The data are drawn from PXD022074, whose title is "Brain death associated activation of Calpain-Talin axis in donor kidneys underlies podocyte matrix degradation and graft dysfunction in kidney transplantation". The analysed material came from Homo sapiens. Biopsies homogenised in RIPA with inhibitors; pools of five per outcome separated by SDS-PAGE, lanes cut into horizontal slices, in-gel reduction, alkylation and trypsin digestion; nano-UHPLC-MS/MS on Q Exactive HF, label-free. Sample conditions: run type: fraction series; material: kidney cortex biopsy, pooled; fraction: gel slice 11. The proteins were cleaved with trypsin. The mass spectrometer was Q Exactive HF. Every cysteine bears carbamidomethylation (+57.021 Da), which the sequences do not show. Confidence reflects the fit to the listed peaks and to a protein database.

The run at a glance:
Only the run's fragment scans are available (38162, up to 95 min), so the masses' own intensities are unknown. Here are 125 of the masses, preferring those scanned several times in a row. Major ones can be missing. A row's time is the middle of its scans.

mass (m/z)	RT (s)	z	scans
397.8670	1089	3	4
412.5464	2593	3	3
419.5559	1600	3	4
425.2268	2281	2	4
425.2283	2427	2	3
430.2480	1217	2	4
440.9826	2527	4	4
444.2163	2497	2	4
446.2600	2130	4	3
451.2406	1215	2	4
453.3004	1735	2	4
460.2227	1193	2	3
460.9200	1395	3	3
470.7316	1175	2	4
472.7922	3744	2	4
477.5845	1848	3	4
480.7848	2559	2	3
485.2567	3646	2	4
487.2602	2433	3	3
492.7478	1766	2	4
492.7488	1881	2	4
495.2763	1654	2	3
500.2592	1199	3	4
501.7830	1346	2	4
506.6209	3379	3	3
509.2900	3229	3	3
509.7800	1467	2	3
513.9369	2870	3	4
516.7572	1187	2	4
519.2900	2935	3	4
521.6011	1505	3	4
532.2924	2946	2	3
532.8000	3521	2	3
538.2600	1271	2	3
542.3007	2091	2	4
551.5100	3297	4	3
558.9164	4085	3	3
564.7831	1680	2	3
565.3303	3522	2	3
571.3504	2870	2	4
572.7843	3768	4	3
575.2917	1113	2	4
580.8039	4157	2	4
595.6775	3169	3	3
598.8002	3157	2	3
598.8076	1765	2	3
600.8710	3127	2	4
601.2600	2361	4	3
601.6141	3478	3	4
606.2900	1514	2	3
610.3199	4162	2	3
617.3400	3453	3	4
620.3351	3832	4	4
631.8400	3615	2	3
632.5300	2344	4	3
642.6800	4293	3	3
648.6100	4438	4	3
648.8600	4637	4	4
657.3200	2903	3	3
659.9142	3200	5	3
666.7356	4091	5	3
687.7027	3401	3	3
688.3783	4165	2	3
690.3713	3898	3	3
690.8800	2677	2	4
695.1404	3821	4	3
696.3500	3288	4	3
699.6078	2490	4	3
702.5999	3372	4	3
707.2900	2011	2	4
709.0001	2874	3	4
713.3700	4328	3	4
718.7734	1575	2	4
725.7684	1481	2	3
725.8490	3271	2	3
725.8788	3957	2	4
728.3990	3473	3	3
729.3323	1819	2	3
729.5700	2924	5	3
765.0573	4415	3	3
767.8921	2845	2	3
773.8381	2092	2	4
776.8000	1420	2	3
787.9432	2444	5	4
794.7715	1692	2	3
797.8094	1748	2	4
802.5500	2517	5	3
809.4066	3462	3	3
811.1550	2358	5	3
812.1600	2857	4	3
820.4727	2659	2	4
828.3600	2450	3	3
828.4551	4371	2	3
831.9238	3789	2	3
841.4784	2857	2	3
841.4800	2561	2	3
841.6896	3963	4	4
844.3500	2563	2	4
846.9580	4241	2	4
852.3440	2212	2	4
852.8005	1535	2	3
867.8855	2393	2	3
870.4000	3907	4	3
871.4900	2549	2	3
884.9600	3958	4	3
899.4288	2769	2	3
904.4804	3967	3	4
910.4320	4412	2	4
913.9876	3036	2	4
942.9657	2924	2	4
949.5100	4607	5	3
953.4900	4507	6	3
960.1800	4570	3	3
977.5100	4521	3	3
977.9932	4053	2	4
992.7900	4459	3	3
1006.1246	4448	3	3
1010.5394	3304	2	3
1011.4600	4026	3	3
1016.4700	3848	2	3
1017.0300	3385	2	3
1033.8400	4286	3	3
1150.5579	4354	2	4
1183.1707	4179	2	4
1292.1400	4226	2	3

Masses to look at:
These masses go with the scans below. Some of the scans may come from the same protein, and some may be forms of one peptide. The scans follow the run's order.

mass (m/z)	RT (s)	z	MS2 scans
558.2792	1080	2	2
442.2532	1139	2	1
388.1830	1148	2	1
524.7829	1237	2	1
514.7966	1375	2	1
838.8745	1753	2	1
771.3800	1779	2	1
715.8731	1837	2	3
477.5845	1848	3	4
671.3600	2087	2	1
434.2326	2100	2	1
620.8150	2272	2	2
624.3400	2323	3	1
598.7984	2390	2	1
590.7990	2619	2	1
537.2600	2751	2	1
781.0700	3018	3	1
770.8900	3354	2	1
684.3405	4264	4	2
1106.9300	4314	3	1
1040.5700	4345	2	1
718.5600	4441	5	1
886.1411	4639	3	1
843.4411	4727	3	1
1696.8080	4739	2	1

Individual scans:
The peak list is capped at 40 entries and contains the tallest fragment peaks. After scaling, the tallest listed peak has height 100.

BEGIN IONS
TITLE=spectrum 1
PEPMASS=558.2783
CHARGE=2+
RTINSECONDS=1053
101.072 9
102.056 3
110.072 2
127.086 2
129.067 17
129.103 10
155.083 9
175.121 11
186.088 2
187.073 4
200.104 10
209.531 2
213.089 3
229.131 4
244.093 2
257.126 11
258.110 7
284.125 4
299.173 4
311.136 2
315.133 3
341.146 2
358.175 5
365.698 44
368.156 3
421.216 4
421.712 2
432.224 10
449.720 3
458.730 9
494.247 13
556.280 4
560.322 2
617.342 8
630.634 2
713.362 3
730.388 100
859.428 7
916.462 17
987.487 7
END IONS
Best candidate: QQAAREQER
Estimated probability: 55%
Could also be: -
Marked peaks: 101.072 = a1, 102.056 = Imm-E, 175.121 = y1, 229.131 = a2, 257.126 = b2, 311.136 = b3-NH3, 421.216 = y7-H2O 2+, 421.712 = y7-NH3 2+, 432.224 = y3, 494.247 = y8 2+, 859.428 = y7, 987.487 = y8

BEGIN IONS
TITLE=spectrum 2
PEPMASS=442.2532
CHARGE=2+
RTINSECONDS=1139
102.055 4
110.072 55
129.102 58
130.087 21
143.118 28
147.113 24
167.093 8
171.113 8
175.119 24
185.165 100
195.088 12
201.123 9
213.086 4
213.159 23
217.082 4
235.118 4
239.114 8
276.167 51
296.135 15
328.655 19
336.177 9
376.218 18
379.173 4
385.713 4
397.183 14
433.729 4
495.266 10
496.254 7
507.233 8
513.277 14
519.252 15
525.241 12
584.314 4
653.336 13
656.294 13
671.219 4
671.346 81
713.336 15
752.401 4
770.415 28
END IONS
Best candidate: IVSAHTQK
Estimated probability: 99%
Could also be: -
Marked peaks: 110.072 = Imm-H, 129.102 = y1-H2O, 130.087 = y1-NH3, 147.113 = y1, 185.165 = a2, 213.159 = b2, 239.114 = internal HT, 296.135 = internal SAH, 336.177 = y6 2+, 376.218 = y3, 385.713 = y7 2+, 397.183 = internal SAHT, 495.266 = y4-H2O, 496.254 = y4-NH3, 513.277 = y4, 584.314 = y5, 653.336 = y6-H2O, 671.346 = y6, 752.401 = y7-H2O, 770.415 = y7

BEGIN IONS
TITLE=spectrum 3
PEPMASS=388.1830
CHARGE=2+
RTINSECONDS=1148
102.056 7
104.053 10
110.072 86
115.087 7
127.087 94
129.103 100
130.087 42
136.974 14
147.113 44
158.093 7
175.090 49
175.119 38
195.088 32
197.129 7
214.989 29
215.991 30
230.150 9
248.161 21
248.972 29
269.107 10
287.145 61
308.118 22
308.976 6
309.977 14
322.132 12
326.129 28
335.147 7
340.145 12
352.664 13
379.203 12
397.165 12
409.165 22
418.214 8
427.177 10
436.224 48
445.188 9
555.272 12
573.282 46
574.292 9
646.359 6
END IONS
Best candidate: AMHGMTK
Estimated probability: 99%
Could also be: -
Marked peaks: 104.053 = Imm-M, 110.072 = Imm-H, 129.103 = y1-H2O, 130.087 = y1-NH3, 147.113 = y1, 175.090 = a2, 195.088 = internal HG, 230.150 = y2-H2O, 248.161 = y2, 269.107 = internal MH, 287.145 = y5 2+, 322.132 = b3-H2O, 326.129 = internal MHG, 340.145 = b3, 352.664 = y6 2+, 379.203 = y3, 397.165 = b4, 418.214 = y4-H2O, 427.177 = internal HGMT, 436.224 = y4, 555.272 = y5-H2O, 573.282 = y5

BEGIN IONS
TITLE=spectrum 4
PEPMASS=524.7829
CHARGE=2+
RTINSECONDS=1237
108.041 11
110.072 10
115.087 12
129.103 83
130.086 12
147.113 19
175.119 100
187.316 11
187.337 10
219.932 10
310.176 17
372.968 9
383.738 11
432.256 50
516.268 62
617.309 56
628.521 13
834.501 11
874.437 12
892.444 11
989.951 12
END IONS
Best candidate: RMLTDKER
Estimated probability: 55%
Could also be: -
Marked peaks: 175.119 = y1, 432.256 = y3, 516.268 = precursor-NH3 2+, 617.309 = b5, 874.437 = b7, 892.444 = y7

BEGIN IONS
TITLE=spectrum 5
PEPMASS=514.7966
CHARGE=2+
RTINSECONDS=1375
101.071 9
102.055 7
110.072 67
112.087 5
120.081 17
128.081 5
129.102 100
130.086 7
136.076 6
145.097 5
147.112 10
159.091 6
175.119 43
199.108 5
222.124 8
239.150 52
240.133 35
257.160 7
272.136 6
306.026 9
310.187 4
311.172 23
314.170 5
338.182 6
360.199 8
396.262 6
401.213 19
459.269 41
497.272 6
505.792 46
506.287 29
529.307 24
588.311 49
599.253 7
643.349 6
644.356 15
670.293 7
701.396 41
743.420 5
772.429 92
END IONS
Best candidate: QKALEVANR
Estimated probability: 99%
Could also be: -
Marked peaks: 101.071 = a1, 102.055 = Imm-E, 112.087 = Imm-R-NH3, 175.119 = y1, 239.150 = b2-H2O, 240.133 = b2-NH3, 257.160 = b2, 272.136 = y2-NH3, 310.187 = b3-H2O, 311.172 = b3-NH3, 314.170 = internal ALE, 360.199 = y3, 459.269 = y4, 505.792 = precursor-H2O 2+, 506.287 = precursor-NH3 2+, 588.311 = y5, 701.396 = y6, 772.429 = y7

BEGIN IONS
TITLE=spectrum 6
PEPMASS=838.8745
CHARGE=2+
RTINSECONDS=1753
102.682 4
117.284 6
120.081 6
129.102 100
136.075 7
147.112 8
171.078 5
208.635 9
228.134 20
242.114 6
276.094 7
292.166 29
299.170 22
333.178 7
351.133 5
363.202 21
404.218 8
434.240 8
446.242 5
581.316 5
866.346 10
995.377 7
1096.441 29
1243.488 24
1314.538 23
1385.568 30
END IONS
Best candidate: KYAAM[+15.9949]VTCM[+15.9949]DEAVR
Estimated probability: 60%
Could also be: -
Marked peaks: 136.075 = Imm-Y, 292.166 = b2, 363.202 = b3, 434.240 = b4, 1243.488 = y10, 1314.538 = y11, 1385.568 = y12

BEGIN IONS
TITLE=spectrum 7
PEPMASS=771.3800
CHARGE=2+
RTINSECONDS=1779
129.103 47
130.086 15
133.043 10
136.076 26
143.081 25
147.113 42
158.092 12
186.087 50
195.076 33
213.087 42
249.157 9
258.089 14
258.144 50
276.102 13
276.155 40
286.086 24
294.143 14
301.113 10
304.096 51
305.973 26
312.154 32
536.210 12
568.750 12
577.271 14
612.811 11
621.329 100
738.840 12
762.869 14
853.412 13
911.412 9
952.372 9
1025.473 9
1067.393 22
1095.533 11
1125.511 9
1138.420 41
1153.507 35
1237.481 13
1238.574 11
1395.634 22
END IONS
Best candidate: NADPERVENQIEK
Estimated probability: 99%
Could also be: -
Marked peaks: 129.103 = y1-H2O, 130.086 = y1-NH3, 147.113 = y1, 158.092 = a2, 186.087 = b2, 213.087 = internal DP, 258.144 = y2-H2O, 276.155 = y2, 301.113 = b3, 568.750 = b10-NH3 2+, 577.271 = b10 2+, 612.811 = y10-NH3 2+, 621.329 = y10 2+, 762.869 = precursor-NH3 2+, 911.412 = b8, 1025.473 = b9, 1153.507 = b10, 1395.634 = b12

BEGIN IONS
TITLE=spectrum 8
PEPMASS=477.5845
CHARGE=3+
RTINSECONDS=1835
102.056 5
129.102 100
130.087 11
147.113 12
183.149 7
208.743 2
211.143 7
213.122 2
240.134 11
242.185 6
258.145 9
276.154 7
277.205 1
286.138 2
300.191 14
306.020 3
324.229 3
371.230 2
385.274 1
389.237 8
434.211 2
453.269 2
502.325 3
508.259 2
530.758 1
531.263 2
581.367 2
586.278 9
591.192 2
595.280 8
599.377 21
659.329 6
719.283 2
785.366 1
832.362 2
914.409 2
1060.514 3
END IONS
Best candidate: [+26.0157]-NVQEKCEKLEK
Estimated probability: 90%
Could also be: YYDFKNPIIEK as its M+1 isotope, 10%
Marked peaks for the leading candidate: 102.056 = Imm-E, 129.102 = y1-H2O, 130.087 = y1-NH3, 147.113 = y1, 240.134 = b2, 258.145 = y2-H2O, 276.154 = y2, 371.230 = y3-H2O, 389.237 = y3, 531.263 = internal CEKL, 785.366 = b6, 914.409 = b7

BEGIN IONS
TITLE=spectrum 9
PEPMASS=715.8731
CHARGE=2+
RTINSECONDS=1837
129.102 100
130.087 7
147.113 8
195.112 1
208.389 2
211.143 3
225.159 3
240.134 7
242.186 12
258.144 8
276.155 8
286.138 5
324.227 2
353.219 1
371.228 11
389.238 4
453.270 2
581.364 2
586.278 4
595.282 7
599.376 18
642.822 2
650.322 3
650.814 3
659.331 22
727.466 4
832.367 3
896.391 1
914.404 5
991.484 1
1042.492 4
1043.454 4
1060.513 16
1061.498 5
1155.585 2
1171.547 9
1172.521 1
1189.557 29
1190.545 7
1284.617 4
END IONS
Same neutral mass as scan 8, at another charge and at about the same time. Recurring here: that scan's b2, b7, y1, y2 and y3.
Best candidate: [+26.0157]-NVQEKCEKLEK
Estimated probability: 90%
Could also be: -
Marked peaks: 129.102 = y1-H2O, 130.087 = y1-NH3, 147.113 = y1, 240.134 = b2, 258.144 = y2-H2O, 276.155 = y2, 371.228 = y3-H2O, 389.238 = y3, 642.822 = b10 2+, 896.391 = b7-H2O, 914.404 = b7, 1042.492 = b8, 1155.585 = b9, 1284.617 = b10

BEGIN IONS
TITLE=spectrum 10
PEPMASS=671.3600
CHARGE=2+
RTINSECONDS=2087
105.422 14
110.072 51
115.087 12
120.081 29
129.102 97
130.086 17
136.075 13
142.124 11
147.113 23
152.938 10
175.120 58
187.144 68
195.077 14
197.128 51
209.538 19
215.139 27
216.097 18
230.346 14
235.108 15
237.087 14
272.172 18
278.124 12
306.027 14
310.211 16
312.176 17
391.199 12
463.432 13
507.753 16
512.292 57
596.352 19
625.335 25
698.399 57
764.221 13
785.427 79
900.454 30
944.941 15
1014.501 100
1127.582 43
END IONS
Best candidate: LTLNDSSVTVHR
Estimated probability: 99%
Could also be: -
Marked peaks: 110.072 = Imm-H, 175.120 = y1, 187.144 = a2, 197.128 = b2-H2O, 215.139 = b2, 310.211 = b3-H2O, 312.176 = y2, 507.753 = y9 2+, 512.292 = y4, 698.399 = y6, 785.427 = y7, 900.454 = y8, 1014.501 = y9, 1127.582 = y10

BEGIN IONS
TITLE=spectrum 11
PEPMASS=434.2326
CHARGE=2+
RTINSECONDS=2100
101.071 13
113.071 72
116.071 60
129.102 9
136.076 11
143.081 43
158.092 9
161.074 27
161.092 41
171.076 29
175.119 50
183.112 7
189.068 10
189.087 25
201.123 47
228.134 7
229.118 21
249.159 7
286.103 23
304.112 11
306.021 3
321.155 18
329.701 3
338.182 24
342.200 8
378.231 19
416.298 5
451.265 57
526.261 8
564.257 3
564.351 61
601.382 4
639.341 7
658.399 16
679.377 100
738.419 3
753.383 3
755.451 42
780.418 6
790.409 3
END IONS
Best candidate: STDILYR
Estimated probability: 99%
Could also be: -
Marked peaks: 136.076 = Imm-Y, 158.092 = y1-NH3, 161.092 = a2, 171.076 = b2-H2O, 175.119 = y1, 189.087 = b2, 201.123 = internal DI-CO, 229.118 = internal DI, 286.103 = b3-H2O, 304.112 = b3, 321.155 = y2-NH3, 338.182 = y2, 342.200 = internal DIL, 451.265 = y3, 564.351 = y4, 679.377 = y5, 780.418 = y6

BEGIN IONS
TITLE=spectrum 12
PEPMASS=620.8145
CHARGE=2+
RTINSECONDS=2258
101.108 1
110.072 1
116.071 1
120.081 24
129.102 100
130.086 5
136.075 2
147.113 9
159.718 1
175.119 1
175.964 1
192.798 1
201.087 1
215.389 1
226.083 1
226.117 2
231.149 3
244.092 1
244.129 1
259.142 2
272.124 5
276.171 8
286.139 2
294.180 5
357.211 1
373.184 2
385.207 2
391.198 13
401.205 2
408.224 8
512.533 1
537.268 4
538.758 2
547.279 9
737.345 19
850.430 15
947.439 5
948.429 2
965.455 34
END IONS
Best candidate: KWKMEFDTR
Estimated probability: 75%
Could also be: -
Marked peaks: 101.108 = a1, 120.081 = Imm-F, 175.119 = y1, 259.142 = y2-NH3, 276.171 = y2, 373.184 = y3-H2O, 391.198 = y3, 850.430 = b6, 947.439 = b7-H2O, 948.429 = b7-NH3, 965.455 = b7

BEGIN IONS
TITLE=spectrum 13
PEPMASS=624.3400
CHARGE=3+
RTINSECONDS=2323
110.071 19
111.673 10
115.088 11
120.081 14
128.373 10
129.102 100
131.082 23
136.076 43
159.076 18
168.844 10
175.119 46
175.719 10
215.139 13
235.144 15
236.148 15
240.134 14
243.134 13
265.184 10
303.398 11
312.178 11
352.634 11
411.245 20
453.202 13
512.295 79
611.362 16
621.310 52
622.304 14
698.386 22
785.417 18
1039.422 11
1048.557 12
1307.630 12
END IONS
Best candidate: SAIEKLTLNDSSVTVHR as its M+1 isotope
Estimated probability: 95%
Could also be: -
Marked peaks: 110.071 = Imm-H, 131.082 = a2, 159.076 = b2, 175.119 = y1, 312.178 = y2, 411.245 = y3, 512.295 = y4, 611.362 = y5, 698.386 = y6, 785.417 = y7

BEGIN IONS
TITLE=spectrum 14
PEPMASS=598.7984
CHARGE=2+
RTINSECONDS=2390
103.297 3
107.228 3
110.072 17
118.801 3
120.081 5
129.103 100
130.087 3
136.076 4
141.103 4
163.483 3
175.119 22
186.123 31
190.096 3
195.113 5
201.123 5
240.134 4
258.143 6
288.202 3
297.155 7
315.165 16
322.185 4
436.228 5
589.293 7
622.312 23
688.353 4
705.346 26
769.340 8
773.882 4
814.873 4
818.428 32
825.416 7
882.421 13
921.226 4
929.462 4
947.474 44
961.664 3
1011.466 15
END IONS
Best candidate: GKELM[+15.9949]WNFR
Estimated probability: 99%
Could also be: -
Marked peaks: 120.081 = Imm-F, 175.119 = y1, 186.123 = b2, 297.155 = b3-H2O, 315.165 = b3, 322.185 = y2, 436.228 = y3, 622.312 = y4, 705.346 = y5-CH4SO, 769.340 = y5, 818.428 = y6-CH4SO, 882.421 = y6, 947.474 = y7-CH4SO, 1011.466 = y7

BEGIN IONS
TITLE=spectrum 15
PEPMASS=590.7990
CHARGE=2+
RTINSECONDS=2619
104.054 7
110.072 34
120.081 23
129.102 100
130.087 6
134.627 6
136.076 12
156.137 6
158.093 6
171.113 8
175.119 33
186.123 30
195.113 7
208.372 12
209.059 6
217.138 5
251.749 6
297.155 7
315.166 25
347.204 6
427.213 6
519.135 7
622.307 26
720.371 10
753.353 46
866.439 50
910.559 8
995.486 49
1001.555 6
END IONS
Compared with scan 14, the neutral mass is about 16.00 Da lighter. The peaks in common include that scan's b2, b3, y1 and y4. Moved by the same mass: that scan's y5 to 753.353, y6 to 866.439, y7 to 995.486.
Best candidate: GKELMWNFR
Estimated probability: 99%
Could also be: -
Marked peaks: 104.054 = Imm-M, 120.081 = Imm-F, 158.093 = y1-NH3, 175.119 = y1, 186.123 = b2, 297.155 = b3-H2O, 315.166 = b3, 622.307 = y4, 753.353 = y5, 866.439 = y6, 995.486 = y7

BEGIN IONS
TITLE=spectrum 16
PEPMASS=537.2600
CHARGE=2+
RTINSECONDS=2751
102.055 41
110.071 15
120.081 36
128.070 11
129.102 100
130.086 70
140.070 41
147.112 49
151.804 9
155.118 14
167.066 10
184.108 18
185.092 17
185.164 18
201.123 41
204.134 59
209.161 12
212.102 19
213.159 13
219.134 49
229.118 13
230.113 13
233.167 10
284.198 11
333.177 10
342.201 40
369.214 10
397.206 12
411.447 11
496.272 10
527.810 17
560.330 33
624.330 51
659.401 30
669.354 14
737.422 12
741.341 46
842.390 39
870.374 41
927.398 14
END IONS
Best candidate: not identified

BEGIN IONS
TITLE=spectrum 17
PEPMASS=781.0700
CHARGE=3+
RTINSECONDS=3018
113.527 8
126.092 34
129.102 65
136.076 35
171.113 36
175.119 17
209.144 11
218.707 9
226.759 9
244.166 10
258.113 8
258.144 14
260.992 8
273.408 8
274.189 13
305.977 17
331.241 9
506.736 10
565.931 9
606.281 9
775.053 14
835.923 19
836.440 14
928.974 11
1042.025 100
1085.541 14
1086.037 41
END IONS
Best candidate: none found

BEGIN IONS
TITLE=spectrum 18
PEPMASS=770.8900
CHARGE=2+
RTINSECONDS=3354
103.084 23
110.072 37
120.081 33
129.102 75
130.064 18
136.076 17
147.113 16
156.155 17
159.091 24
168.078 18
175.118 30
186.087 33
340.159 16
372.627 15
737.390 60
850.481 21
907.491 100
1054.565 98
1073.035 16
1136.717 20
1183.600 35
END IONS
Best candidate: ANATEFGLASGVFTR
Estimated probability: 99%
Could also be: -
Marked peaks: 120.081 = Imm-F, 168.078 = b2-H2O, 175.118 = y1, 186.087 = b2, 340.159 = b4-H2O, 737.390 = y7, 850.481 = y8, 907.491 = y9, 1054.565 = y10, 1183.600 = y11

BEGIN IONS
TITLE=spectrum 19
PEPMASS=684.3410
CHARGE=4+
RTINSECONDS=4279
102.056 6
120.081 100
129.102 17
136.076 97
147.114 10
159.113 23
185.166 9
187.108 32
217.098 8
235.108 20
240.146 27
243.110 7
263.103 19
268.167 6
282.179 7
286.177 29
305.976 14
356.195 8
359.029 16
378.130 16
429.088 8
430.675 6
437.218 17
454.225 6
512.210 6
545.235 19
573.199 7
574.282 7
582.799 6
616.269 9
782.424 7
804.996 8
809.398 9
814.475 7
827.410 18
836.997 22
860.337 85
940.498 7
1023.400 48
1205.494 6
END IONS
Best candidate: no reliable match

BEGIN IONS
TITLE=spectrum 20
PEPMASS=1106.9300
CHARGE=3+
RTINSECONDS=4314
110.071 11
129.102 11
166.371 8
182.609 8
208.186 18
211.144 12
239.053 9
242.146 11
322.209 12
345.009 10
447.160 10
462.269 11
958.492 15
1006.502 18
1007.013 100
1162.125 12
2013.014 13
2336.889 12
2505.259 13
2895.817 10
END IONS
Best candidate: GEVQRVQVVPESDVVEVYLHPGAVVFGRPR as its M+1 isotope
Estimated probability: 55%
Could also be: -
Marked peaks: 110.071 = Imm-H, 1007.013 = b18 2+, 1162.125 = y21 2+, 2013.014 = b18

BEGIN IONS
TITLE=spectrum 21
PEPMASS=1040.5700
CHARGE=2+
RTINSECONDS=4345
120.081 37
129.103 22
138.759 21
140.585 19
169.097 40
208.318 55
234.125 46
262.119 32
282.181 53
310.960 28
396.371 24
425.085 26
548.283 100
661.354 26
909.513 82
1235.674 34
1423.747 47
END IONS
Best candidate: NFPALLSTGEFLKLPFER as its M+1 isotope
Estimated probability: 90%
Could also be: -
Marked peaks: 120.081 = Imm-F, 169.097 = internal PA, 234.125 = a2, 262.119 = b2, 282.181 = internal PAL, 548.283 = y4, 661.354 = y5, 909.513 = y16 2+, 1235.674 = y10, 1423.747 = y12

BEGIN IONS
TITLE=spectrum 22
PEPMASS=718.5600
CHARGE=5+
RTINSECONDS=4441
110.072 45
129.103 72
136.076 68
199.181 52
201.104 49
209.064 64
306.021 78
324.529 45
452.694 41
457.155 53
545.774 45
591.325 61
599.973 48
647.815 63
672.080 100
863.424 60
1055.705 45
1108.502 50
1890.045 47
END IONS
Best candidate: no reliable match

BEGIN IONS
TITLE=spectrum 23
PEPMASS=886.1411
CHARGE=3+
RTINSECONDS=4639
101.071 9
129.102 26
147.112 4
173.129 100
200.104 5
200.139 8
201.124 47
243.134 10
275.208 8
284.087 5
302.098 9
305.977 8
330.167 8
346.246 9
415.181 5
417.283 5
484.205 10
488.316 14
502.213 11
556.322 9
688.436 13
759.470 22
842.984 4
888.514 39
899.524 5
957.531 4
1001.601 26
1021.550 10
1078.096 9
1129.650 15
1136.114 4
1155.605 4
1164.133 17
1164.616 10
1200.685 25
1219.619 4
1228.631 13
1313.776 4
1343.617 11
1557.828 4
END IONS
Best candidate: SLEGDLEDLKDQIAQLEASLAAAKK
Estimated probability: 99%
Could also be: -
Marked peaks: 101.071 = Imm-Q, 129.102 = y1-H2O, 147.112 = y1, 173.129 = a2, 200.104 = internal AQ, 200.139 = internal AK, 201.124 = b2, 243.134 = internal LE, 275.208 = y2, 284.087 = internal EGD-H2O, 302.098 = internal EGD, 330.167 = b3, 346.246 = y3, 415.181 = internal LEGD, 417.283 = y4, 484.205 = b5-H2O, 488.316 = y5, 502.213 = b5, 556.322 = y11-H2O 2+, 688.436 = y7, 759.470 = y8, 842.984 = y16 2+, 888.514 = y9, 899.524 = y17 2+, 1001.601 = y10, 1021.550 = y19 2+, 1078.096 = y20 2+, 1129.650 = y11, 1155.605 = y22-NH3 2+, 1164.133 = y22 2+, 1200.685 = y12, 1219.619 = y23-H2O 2+, 1228.631 = y23 2+, 1313.776 = y13, 1343.617 = b12

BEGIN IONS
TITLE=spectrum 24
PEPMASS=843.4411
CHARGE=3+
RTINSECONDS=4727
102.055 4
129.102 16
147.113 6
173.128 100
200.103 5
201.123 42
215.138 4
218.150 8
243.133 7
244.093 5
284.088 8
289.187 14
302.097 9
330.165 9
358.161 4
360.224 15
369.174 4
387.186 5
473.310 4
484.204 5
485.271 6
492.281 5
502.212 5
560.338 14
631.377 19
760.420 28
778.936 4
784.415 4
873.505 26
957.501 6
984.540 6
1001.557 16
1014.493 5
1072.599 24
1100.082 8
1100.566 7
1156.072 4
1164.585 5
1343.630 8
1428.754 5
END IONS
Against scan 23, the neutral mass is about 128.10 Da lighter. The peaks in common include scan 23's b2, b3, b5, b12 and y1. Moved by the same mass: scan 23's y3 to 218.150 (y2 here), y4 to 289.187 (y3 here), y5 to 360.224 (y4 here), y7 to 560.338 (y6 here), y8 to 631.377 (y7 here).
Best candidate: SLEGDLEDLKDQIAQLEASLAAAK
Estimated probability: 99%
Could also be: -
Marked peaks: 102.055 = Imm-E, 129.102 = y1-H2O, 147.113 = y1, 173.128 = a2, 200.103 = internal AQ, 201.123 = b2, 215.138 = internal LE-CO, 218.150 = y2, 243.133 = internal LE, 244.093 = internal DQ, 284.088 = internal EGD-H2O, 289.187 = y3, 302.097 = internal EGD, 330.165 = b3, 358.161 = internal DLE, 360.224 = y4, 369.174 = b4-H2O, 387.186 = b4, 473.310 = y5, 484.204 = b5-H2O, 485.271 = internal LKDQ, 492.281 = y10-H2O 2+, 502.212 = b5, 560.338 = y6, 631.377 = y7, 760.420 = y8, 778.936 = y15 2+, 873.505 = y9, 957.501 = y18 2+, 984.540 = y10-NH3, 1001.557 = y10, 1072.599 = y11, 1100.082 = y21 2+, 1156.072 = b22 2+, 1164.585 = y22 2+, 1343.630 = b12, 1428.754 = y14

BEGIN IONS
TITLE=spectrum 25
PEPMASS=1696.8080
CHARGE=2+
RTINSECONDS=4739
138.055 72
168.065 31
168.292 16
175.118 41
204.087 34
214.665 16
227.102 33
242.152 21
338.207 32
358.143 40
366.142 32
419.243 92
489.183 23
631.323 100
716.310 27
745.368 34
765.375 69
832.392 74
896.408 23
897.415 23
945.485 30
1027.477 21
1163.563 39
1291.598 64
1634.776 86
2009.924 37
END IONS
Best candidate: QLLSNPEMMVQIMENPFVQSMLSNPDLMR
Estimated probability: 90%
Could also be: -
Marked peaks: 175.118 = y1, 227.102 = internal PE, 242.152 = b2, 338.207 = b3-NH3, 358.143 = internal PEM, 419.243 = y3, 489.183 = internal PEMM, 631.323 = y5, 716.310 = internal PEMMVQ, 745.368 = y6, 765.375 = b7-NH3, 832.392 = y7, 896.408 = b8-NH3, 897.415 = b8-NH3 isotope, 945.485 = y8, 1027.477 = b9-NH3, 1163.563 = y10, 1291.598 = y11, 1634.776 = y14

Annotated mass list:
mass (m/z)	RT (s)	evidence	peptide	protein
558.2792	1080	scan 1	QQAAREQER (uncertain)	GNL3L, if the peptide is right
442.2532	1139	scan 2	IVSAHTQK	GUF1
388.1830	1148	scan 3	AMHGMTK	ASMTL
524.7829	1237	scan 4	RMLTDKER (uncertain)	LMNB1, if the peptide is right
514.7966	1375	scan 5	QKALEVANR	ASMTL
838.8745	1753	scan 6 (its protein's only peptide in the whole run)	KYAAM[+15.9949]VTCM[+15.9949]DEAVR (uncertain)	ARSI, if the peptide is right (rests on one peptide)
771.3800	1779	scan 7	NADPERVENQIEK	GUF1
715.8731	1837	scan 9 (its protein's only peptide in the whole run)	[+26.0157]-NVQEKCEKLEK	ANKRD18A (rests on one peptide)
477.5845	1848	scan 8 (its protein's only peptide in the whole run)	[+26.0157]-NVQEKCEKLEK	ANKRD18A (rests on one peptide)
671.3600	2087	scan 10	LTLNDSSVTVHR	GUF1
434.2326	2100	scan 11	STDILYR	ACSM2B (or a close relative)
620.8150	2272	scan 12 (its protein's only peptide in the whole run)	KWKMEFDTR (uncertain)	NDUFS4, if the peptide is right (rests on one peptide)
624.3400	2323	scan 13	SAIEKLTLNDSSVTVHR as its M+1 isotope	GUF1
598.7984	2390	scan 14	GKELM[+15.9949]WNFR	ACSM2B (or a close relative)
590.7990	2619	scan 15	GKELMWNFR	ACSM2B (or a close relative)
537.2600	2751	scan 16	unlabelled	-
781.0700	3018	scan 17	unlabelled	-
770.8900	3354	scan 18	ANATEFGLASGVFTR	ALDH1L1
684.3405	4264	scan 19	unlabelled	-
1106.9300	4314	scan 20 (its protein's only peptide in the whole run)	GEVQRVQVVPESDVVEVYLHPGAVVFGRPR as its M+1 isotope (uncertain)	SPG7, if the peptide is right (rests on one peptide)
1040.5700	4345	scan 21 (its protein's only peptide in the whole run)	NFPALLSTGEFLKLPFER as its M+1 isotope	KLHL9 (or a close relative) (rests on one peptide)
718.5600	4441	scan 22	unlabelled	-
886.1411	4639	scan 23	SLEGDLEDLKDQIAQLEASLAAAKK	LMNB1
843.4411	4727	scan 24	SLEGDLEDLKDQIAQLEASLAAAK	LMNB1
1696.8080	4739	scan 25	QLLSNPEMMVQIMENPFVQSMLSNPDLMR	UBQLN1

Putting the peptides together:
- Scans 2, 7, 10 and 13: 4 peptides of Translation factor GUF1, mitochondrial (GUF1, Q8N442). These scans cover residues 200-212, 286-293 and 374-390 of its 669 residues.
- Scans 3 and 5: 2 peptides of Probable bifunctional dTTP/UTP pyrophosphatase/methyltransferase protein (ASMTL, O95671). These scans cover residues 64-72 and 431-437 of its 621 residues.
- Scans 11, 14 and 15: 2 peptides of Acyl-coenzyme A synthetase ACSM2B, mitochondrial (ACSM2B, Q68CK6). These scans cover residues 76-84 and 142-148 of its 577 residues. Each could also come from a close relative.
- Scans 23 and 24: 2 peptides of Lamin-B1 (LMNB1, P20700). These scans cover residues 158-182 of its 586 residues. Scan 4 may belong here too.